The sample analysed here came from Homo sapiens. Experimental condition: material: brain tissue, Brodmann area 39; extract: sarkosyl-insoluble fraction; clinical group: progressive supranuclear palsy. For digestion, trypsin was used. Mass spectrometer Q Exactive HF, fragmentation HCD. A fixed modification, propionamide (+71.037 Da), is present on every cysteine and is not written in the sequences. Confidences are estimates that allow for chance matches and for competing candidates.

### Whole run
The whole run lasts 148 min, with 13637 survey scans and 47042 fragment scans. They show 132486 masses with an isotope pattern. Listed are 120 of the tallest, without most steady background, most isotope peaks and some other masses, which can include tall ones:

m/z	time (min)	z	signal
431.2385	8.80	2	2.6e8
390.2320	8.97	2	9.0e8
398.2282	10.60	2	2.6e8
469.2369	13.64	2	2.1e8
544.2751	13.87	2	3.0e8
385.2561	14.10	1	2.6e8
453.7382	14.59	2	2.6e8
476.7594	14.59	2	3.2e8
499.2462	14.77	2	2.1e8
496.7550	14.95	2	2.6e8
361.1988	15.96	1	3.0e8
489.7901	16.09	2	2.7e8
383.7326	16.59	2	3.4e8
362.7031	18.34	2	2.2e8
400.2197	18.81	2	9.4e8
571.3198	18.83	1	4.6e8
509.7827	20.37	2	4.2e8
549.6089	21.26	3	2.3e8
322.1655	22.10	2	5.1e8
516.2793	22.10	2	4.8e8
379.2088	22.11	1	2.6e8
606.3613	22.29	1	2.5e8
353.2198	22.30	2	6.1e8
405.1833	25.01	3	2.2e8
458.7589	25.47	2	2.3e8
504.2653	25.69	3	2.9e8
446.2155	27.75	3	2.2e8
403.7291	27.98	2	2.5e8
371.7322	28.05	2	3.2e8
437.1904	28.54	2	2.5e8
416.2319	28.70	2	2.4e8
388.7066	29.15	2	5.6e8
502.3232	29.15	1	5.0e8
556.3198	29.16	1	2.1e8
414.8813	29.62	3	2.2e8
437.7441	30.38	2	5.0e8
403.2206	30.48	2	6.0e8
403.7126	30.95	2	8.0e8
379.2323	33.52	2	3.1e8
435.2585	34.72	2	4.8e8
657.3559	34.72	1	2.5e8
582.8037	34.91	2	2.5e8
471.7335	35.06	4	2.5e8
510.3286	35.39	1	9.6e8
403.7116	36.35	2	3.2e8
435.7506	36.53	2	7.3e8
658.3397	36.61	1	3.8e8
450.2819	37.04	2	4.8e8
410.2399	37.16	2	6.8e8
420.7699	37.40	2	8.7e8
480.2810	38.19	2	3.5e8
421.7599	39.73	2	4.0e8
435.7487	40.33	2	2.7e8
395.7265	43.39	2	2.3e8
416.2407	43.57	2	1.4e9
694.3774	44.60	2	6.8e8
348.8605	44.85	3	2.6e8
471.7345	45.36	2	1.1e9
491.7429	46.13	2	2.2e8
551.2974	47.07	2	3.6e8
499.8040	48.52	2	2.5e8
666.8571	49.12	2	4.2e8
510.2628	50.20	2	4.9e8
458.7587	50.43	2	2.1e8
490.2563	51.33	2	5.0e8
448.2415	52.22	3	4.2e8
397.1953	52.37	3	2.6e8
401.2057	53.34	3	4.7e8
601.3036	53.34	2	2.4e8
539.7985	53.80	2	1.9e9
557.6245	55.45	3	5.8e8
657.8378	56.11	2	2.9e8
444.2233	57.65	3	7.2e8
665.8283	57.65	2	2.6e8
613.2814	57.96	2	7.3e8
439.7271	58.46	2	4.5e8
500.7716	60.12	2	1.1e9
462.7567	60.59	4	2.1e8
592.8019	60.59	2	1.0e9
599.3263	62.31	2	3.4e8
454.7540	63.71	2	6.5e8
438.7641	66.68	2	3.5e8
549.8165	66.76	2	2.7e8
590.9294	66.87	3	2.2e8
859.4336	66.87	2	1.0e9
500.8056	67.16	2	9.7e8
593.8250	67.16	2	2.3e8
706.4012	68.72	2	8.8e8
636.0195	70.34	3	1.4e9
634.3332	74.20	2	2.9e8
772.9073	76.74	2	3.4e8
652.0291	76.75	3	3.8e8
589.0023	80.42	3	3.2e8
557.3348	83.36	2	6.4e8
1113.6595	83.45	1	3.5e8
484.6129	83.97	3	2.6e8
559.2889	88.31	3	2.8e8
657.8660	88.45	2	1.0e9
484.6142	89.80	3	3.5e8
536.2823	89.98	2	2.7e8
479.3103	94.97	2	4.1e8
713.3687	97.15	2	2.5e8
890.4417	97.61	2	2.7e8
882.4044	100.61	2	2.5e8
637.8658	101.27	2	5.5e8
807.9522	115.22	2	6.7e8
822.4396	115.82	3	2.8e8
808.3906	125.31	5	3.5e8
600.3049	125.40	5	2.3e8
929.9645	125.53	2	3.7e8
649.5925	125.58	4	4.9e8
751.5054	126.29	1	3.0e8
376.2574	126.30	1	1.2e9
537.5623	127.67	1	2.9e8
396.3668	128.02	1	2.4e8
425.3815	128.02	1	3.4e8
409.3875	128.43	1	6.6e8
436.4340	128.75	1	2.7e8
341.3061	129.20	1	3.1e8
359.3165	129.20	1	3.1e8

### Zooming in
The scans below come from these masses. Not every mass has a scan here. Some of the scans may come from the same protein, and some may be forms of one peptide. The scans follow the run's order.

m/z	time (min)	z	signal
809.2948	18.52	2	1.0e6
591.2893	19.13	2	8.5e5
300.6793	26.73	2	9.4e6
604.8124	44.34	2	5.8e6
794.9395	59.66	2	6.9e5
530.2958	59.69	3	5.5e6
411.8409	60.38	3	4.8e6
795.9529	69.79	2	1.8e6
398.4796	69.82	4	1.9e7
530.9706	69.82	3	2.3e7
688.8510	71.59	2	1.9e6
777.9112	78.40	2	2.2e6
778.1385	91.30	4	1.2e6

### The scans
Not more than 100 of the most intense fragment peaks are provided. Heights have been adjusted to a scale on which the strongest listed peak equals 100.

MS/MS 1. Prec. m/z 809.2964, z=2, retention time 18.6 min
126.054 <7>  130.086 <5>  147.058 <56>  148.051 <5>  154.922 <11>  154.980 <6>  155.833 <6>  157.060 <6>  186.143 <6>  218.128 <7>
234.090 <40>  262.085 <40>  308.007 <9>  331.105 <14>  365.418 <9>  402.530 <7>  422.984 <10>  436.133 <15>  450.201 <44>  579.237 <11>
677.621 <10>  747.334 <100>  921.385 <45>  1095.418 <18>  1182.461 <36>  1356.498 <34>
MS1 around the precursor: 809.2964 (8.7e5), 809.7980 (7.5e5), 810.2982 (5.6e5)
Proposed peptide: SCCSCCPAECEK (0.99)
Explained peaks: y_1-NH3+ 130.09; a_2+ 234.09; b_2+ 262.09; b_3+ 436.13; y_3+ 450.20; y_4+ 579.24; y_6+ 747.33; y_7+ 921.39; y_8+ 1095.42; y_9+ 1182.46; y_10+ 1356.50

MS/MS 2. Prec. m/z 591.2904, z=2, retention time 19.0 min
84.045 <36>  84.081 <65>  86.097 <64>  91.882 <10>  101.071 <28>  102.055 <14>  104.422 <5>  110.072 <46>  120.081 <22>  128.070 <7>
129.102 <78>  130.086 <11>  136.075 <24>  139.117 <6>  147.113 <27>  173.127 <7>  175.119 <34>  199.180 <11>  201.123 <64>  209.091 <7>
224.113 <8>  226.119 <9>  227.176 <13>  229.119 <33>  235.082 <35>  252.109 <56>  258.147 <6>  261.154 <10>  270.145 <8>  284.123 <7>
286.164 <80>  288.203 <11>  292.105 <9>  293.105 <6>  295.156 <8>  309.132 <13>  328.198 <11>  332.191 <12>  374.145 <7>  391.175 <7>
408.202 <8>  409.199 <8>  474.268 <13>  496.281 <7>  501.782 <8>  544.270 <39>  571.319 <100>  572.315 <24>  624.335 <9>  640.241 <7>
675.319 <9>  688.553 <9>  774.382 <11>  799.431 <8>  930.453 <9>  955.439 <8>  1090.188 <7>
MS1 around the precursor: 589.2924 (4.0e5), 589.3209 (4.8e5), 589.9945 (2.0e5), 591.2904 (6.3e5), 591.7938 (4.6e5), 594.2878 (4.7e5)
Proposed peptide: NHGVVMPDANK (0.99)
Explained peaks: imm. K-NH3 84.08; imm. H 110.07; y_1-H2O+ 129.10; y_1-NH3+ 130.09; y_1+ 147.11; a_2+ 224.11; b_2-NH3+ 235.08; b_2+ 252.11; y_2+ 261.15; internal PDA 284.12; b_3-NH3+ 292.11; b_3+ 309.13; y_3+ 332.19; b_4-NH3+ 391.18; b_4+ 408.20; y_5+ 544.27; y_6+ 675.32; y_7+ 774.38; y_9+ 930.45

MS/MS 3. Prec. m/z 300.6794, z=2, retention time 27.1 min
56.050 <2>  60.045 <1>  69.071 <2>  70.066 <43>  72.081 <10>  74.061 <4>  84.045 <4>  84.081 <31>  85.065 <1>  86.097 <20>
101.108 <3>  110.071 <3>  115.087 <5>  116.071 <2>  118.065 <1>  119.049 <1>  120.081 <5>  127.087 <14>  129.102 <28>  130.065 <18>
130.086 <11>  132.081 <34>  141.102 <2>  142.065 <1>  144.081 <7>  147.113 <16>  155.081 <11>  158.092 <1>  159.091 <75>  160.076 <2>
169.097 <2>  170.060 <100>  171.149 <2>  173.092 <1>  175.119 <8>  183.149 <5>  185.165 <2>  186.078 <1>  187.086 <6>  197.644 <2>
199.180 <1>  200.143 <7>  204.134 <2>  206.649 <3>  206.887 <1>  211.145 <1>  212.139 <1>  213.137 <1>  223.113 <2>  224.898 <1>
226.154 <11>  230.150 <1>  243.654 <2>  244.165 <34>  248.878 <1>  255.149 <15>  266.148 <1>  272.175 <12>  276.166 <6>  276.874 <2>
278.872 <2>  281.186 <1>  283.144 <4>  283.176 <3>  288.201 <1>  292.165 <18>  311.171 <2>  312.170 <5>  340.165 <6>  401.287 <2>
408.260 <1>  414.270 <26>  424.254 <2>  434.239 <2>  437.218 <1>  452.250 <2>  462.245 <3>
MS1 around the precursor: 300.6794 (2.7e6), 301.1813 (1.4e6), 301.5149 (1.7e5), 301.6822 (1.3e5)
Proposed peptide: no peptide assigned

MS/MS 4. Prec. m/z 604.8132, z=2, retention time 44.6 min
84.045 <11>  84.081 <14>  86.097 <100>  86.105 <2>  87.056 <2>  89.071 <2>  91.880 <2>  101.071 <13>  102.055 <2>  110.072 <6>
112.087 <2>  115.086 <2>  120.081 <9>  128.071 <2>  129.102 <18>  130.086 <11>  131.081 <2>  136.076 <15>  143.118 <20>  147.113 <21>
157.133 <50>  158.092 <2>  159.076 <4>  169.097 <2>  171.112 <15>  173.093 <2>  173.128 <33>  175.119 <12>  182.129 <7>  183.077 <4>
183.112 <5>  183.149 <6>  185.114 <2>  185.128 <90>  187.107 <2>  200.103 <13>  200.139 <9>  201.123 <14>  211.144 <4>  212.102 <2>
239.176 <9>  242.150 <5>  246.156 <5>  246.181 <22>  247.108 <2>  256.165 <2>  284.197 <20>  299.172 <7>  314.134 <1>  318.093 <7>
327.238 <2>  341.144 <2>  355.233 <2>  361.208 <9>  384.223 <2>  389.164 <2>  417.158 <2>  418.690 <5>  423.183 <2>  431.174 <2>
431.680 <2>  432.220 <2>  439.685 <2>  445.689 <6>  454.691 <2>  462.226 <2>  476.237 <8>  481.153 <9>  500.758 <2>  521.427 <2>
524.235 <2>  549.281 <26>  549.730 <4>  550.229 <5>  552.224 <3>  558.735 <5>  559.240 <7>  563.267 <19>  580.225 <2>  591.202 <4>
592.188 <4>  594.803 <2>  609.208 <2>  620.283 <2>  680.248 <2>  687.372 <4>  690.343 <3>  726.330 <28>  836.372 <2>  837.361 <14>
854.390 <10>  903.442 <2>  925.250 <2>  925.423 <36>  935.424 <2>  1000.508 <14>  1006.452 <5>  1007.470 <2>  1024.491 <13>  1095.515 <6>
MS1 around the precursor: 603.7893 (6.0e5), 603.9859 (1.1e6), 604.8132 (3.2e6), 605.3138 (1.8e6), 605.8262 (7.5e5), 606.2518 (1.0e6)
Proposed peptide: IAVAQYSDDVK (0.99)
Explained peaks: imm. Q-NH3 84.05; imm. K-NH3 84.08; imm. L/I 86.10; imm. Q 101.07; y_1-H2O+ 129.10; y_1-NH3+ 130.09; imm. Y 136.08; internal AV-CO 143.12; y_1+ 147.11; a_2+ 157.13; internal AV 171.11; b_2+ 185.13; internal AQ 200.10; internal AVA 242.15; y_2+ 246.18; b_3+ 284.20; internal VAQ 299.17; internal SDD 318.09; a_4+ 327.24; b_4+ 355.23; y_3+ 361.21; internal SDDV 417.16; y_7-H2O++ 418.69; y_4+ 476.24; internal YSDD 481.15; y_5+ 563.27; y_6+ 726.33; y_7-H2O+ 836.37; y_7-NH3+ 837.36; y_7+ 854.39; y_8+ 925.42; y_9-NH3+ 1007.47; y_9+ 1024.49

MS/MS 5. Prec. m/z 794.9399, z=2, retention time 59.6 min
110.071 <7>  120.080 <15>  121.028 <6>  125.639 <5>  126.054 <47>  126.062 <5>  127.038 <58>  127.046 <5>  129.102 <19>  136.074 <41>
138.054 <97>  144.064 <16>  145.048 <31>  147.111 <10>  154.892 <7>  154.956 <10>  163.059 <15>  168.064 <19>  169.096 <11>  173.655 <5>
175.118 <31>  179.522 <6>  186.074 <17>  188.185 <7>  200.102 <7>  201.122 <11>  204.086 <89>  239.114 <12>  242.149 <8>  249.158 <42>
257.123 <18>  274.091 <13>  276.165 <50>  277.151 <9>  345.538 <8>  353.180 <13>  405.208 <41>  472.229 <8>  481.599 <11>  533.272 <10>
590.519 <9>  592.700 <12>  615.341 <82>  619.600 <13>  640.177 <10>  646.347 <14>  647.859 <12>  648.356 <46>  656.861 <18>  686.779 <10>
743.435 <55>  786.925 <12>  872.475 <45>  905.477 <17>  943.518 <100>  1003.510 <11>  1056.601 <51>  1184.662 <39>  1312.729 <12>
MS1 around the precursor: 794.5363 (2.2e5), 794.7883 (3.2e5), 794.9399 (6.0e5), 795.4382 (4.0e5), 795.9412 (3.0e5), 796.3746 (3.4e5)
Proposed peptide: YLQQLAEKPLETR (0.99)
Explained peaks: imm. Y 136.07; y_1+ 175.12; internal LQ 242.15; a_2+ 249.16; internal QQ 257.12; y_2+ 276.17; b_2+ 277.15; b_3+ 405.21; b_4+ 533.27; y_5+ 615.34; b_5+ 646.35; y_11-H2O++ 647.86; b_11-H2O++ 648.36; y_11++ 656.86; y_6+ 743.44; y_7+ 872.48; y_8+ 943.52; y_9+ 1056.60; b_10+ 1184.66; y_11+ 1312.73

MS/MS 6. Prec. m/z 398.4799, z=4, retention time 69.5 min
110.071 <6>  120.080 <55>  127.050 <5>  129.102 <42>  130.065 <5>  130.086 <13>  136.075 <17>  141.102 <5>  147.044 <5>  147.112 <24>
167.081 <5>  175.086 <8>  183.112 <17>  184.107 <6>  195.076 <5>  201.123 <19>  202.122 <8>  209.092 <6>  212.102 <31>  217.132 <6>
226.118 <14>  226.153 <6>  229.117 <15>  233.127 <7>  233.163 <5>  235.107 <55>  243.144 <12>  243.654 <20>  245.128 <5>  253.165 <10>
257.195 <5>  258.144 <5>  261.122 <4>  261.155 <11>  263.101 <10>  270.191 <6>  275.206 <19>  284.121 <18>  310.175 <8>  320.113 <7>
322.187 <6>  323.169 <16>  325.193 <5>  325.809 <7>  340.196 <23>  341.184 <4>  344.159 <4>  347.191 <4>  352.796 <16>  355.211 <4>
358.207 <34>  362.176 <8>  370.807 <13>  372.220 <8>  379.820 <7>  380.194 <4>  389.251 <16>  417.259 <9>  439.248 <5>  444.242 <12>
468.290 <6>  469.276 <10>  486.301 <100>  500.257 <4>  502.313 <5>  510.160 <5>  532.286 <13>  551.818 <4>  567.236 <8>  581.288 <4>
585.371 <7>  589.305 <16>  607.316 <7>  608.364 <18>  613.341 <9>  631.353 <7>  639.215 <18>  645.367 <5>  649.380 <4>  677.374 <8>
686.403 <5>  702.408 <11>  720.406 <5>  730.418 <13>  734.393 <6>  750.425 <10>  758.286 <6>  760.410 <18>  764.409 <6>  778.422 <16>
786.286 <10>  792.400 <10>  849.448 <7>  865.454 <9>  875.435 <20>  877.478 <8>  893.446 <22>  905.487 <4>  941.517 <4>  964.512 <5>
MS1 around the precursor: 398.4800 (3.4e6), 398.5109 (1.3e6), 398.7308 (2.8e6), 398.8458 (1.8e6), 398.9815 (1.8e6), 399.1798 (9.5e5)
Proposed peptide: LDFLRPYTVPNKK (0.99)
Explained peaks: imm. F 120.08; y_1-H2O+ 129.10; y_1-NH3+ 130.09; imm. Y 136.08; y_1+ 147.11; a_2+ 201.12; b_2+ 229.12; y_4++ 243.65; y_2-H2O+ 257.20; y_2+ 275.21; internal PNK 340.20; y_3-NH3+ 372.22; y_3+ 389.25; internal FLR 417.26; b_7-H2O++ 444.24; y_4-H2O+ 468.29; y_4-NH3+ 469.28; y_4+ 486.30; internal DFLR 532.29; y_9++ 551.82; y_5+ 585.37; y_10++ 608.36; b_5+ 645.37; y_12-H2O++ 730.42; b_7+ 905.49

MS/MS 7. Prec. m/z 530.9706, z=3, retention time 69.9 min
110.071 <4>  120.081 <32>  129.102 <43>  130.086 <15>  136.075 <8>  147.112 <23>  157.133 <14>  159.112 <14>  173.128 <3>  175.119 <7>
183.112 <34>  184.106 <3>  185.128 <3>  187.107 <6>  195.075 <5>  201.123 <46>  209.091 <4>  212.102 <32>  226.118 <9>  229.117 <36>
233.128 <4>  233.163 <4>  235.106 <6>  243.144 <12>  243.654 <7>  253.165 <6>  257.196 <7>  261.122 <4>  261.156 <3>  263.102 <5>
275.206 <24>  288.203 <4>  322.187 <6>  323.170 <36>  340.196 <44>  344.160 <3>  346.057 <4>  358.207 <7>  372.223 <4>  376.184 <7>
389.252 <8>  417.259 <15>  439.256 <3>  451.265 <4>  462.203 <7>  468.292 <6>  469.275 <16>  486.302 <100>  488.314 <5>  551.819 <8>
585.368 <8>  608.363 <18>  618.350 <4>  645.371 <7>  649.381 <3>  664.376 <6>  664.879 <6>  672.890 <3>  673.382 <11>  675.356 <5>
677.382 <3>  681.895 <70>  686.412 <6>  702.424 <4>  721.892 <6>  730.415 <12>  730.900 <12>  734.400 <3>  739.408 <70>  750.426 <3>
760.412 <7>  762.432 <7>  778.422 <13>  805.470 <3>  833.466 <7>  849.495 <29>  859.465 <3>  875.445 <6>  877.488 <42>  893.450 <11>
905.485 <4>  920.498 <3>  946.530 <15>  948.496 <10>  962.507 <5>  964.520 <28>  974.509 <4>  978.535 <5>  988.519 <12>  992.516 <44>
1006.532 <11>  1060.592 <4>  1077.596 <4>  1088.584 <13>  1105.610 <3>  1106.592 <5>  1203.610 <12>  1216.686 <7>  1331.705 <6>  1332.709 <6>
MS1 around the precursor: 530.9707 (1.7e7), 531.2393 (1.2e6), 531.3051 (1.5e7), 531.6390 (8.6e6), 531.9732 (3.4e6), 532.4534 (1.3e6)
Same neutral mass as scan 6, at another charge and at about the same time. The peaks in common include that scan's y_1+, y_2+, y_3+, y_4+, y_4++, y_5+, y_9++ and y_10++.
Proposed peptide: LDFLRPYTVPNKK (0.99)
Explained peaks: imm. F 120.08; y_1-H2O+ 129.10; y_1-NH3+ 130.09; imm. Y 136.08; y_1+ 147.11; internal PN-CO 184.11; a_2+ 201.12; internal PN 212.10; b_2+ 229.12; internal PY-CO 233.13; internal FL-CO 233.16; internal DF-CO 235.11; internal NK 243.14; y_4++ 243.65; y_2-H2O+ 257.20; internal PY 261.12; internal FL 261.16; internal DF 263.10; y_2+ 275.21; internal PNK 340.20; y_3-NH3+ 372.22; b_3+ 376.18; y_3+ 389.25; internal FLR 417.26; y_4-H2O+ 468.29; y_4-NH3+ 469.28; y_4+ 486.30; y_9++ 551.82; y_5+ 585.37; y_10++ 608.36; b_5+ 645.37; y_11-H2O++ 672.89; y_11-NH3++ 673.38; y_11++ 681.90; y_6+ 686.41; y_12-NH3++ 730.90; y_12++ 739.41; a_7+ 877.49; b_7+ 905.49; y_8+ 946.53; a_8+ 978.54; b_8-H2O+ 988.52; b_8+ 1006.53

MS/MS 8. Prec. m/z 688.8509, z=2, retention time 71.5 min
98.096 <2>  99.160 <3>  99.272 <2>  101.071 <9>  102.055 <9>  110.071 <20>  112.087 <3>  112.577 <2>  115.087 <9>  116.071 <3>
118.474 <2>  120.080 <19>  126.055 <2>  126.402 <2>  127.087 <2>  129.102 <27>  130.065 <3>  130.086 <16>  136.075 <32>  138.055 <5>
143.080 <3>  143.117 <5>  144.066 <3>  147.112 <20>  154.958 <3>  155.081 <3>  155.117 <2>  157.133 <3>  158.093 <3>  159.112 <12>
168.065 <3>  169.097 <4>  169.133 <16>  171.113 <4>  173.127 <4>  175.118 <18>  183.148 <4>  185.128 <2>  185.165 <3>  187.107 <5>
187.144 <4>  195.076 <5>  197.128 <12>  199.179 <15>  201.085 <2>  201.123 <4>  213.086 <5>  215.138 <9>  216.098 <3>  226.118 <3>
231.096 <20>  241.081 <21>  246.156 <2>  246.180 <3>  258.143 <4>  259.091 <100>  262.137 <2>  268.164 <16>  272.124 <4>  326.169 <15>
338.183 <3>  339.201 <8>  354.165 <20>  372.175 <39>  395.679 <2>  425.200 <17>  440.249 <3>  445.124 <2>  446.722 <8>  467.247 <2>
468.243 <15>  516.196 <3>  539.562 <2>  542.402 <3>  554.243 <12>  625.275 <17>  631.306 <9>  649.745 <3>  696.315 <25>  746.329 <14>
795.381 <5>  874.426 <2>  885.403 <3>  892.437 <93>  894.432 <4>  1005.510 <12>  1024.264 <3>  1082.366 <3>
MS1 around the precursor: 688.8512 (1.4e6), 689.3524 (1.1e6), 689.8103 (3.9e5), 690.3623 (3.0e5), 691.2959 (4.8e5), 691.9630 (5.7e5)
Proposed peptide: EEIIPVAAEYDK (0.99)
Explained peaks: a_1+ 102.06; internal AA-CO 115.09; y_1-H2O+ 129.10; y_1-NH3+ 130.09; imm. Y 136.08; internal AA 143.08; internal VA-CO 143.12; y_1+ 147.11; internal PV-CO 169.13; internal VA 171.11; internal PV 197.13; internal AE 201.09; a_2+ 231.10; b_2-H2O+ 241.08; b_2+ 259.09; y_2+ 262.14; internal PVA 268.16; internal AAE 272.12; internal PVAA 339.20; b_3-H2O+ 354.17; b_3+ 372.18; y_3+ 425.20; y_8++ 446.72; b_4-H2O+ 467.25; internal PVAAE 468.24; y_4+ 554.24; y_5+ 625.28; internal PVAAEY 631.31; y_6+ 696.32; y_7+ 795.38; y_8-H2O+ 874.43; y_8+ 892.44; y_9+ 1005.51

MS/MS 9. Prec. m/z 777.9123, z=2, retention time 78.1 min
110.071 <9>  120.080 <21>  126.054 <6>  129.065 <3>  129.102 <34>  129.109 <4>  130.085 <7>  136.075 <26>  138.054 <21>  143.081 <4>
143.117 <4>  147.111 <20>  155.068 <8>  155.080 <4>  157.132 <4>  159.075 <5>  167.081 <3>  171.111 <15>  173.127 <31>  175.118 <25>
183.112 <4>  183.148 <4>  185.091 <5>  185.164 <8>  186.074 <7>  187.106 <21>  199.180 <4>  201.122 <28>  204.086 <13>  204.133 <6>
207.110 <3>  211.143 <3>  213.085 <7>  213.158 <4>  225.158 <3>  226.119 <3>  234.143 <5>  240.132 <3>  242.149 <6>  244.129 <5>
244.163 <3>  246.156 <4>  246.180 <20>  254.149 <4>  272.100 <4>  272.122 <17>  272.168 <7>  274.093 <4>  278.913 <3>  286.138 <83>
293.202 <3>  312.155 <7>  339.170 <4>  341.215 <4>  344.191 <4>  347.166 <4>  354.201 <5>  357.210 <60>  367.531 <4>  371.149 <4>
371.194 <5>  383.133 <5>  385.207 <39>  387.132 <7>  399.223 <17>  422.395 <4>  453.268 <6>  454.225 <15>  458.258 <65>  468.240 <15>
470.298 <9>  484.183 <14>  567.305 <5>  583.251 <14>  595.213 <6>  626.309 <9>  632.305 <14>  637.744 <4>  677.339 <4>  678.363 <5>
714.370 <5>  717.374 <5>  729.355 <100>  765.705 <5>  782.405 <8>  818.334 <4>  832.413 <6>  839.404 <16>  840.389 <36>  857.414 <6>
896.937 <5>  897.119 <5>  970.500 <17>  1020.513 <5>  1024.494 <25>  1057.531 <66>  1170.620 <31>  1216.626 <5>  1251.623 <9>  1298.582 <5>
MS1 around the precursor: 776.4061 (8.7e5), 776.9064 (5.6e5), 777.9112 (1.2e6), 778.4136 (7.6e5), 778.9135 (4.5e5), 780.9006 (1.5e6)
Proposed peptide: LGDVISIQPCPDVK (0.99)
Explained peaks: y_1-H2O+ 129.10; y_1-NH3+ 130.09; a_2+ 143.12; y_1+ 147.11; b_2+ 171.11; internal IS-CO 173.13; internal IS-H2O 183.11; internal PD-CO 185.09; internal VI-CO 185.16; internal IS 201.12; internal PD 213.09; internal VI 213.16; internal QP 226.12; internal IQ 242.15; y_2+ 246.18; internal GDV 272.12; b_3+ 286.14; internal PDV 312.16; a_4+ 357.21; b_4+ 385.21; internal CPD 387.13; y_4+ 458.26; internal PCPD 484.18; b_6-H2O+ 567.31; internal PCPDV 583.25; y_5+ 632.31; y_6+ 729.36; y_7-H2O+ 839.40; y_7-NH3+ 840.39; y_7+ 857.41; y_8+ 970.50; y_9+ 1057.53; y_10+ 1170.62

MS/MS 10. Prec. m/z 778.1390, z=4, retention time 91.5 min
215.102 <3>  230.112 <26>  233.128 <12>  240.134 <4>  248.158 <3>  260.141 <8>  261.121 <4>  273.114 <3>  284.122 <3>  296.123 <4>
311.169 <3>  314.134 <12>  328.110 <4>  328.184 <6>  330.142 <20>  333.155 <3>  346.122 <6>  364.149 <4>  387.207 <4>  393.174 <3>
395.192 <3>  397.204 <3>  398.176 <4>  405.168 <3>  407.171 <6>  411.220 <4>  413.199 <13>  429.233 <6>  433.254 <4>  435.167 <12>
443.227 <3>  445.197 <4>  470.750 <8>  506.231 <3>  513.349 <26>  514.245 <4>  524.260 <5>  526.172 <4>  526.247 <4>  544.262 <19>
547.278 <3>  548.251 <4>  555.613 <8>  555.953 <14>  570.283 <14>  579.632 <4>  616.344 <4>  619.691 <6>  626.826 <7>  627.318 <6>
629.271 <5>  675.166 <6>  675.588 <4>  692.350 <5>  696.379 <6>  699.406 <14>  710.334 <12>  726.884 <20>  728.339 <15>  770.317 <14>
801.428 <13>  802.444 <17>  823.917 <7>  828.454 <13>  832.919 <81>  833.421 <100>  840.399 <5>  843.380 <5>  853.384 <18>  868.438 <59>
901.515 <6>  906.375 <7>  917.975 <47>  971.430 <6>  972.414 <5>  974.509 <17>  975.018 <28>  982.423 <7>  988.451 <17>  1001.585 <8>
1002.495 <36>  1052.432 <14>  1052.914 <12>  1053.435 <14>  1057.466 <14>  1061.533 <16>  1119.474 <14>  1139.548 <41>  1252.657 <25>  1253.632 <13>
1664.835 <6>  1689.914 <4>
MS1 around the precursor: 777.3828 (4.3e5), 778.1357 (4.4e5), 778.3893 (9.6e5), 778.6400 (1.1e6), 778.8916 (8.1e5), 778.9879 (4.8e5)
Proposed peptide: VVETDPSPYCIVAPDTVIHCEGEPIKR (0.99)
Explained peaks: internal PY-CO 233.13; internal PY 261.12; internal APD 284.12; internal TDP-H2O 296.12; internal TDP 314.13; internal ETD-H2O 328.11; b_3+ 328.18; internal ETD 346.12; internal CIV 387.21; internal GEPI 397.20; b_4-H2O+ 411.22; internal PDTV 413.20; b_4+ 429.23; internal PYC 435.17; y_4+ 513.35; internal VIHC 524.26; b_5-H2O+ 526.25; b_5+ 544.26; internal PYCI 548.25; y_14+++ 555.61; y_14+++ isotope 555.95; y_9++ 570.28; y_10++ 626.83; y_6+ 699.41; b_7-H2O+ 710.33; y_12++ 726.88; b_7+ 728.34; y_14-H2O++ 823.92; y_7+ 828.45; y_14++ 832.92; y_14++ isotope 833.42; y_15++ 868.44; y_16++ 917.98; y_17++ 974.51; y_17++ isotope 975.02; b_9+ 988.45; y_8+ 1002.50; y_18++ 1061.53; y_9+ 1139.55; y_10+ 1252.66; y_14+ 1664.84

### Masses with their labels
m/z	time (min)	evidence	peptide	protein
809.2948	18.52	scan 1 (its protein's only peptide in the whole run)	SCCSCCPAECEK	MT3 (rests on one peptide)
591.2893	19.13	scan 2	NHGVVMPDANK	ALDH6A1
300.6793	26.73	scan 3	unknown	-
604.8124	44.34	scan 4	IAVAQYSDDVK	COL6A3
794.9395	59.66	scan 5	YLQQLAEKPLETR	AMPD2
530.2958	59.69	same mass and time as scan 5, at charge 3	YLQQLAEKPLETR	AMPD2
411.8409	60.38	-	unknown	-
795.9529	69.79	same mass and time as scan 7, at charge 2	LDFLRPYTVPNKK	PSMB7
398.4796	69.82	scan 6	LDFLRPYTVPNKK	PSMB7
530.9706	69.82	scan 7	LDFLRPYTVPNKK	PSMB7
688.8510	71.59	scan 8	EEIIPVAAEYDK	ACADM
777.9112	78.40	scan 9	LGDVISIQPCPDVK	VCP
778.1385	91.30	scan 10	VVETDPSPYCIVAPDTVIHCEGEPIKR	VCP

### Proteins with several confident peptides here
- Scans 9 and 10: 2 peptides of Transitional endoplasmic reticulum ATPase (VCP, P55072). These scans cover residues 96-109 and 165-191 of its 806 residues.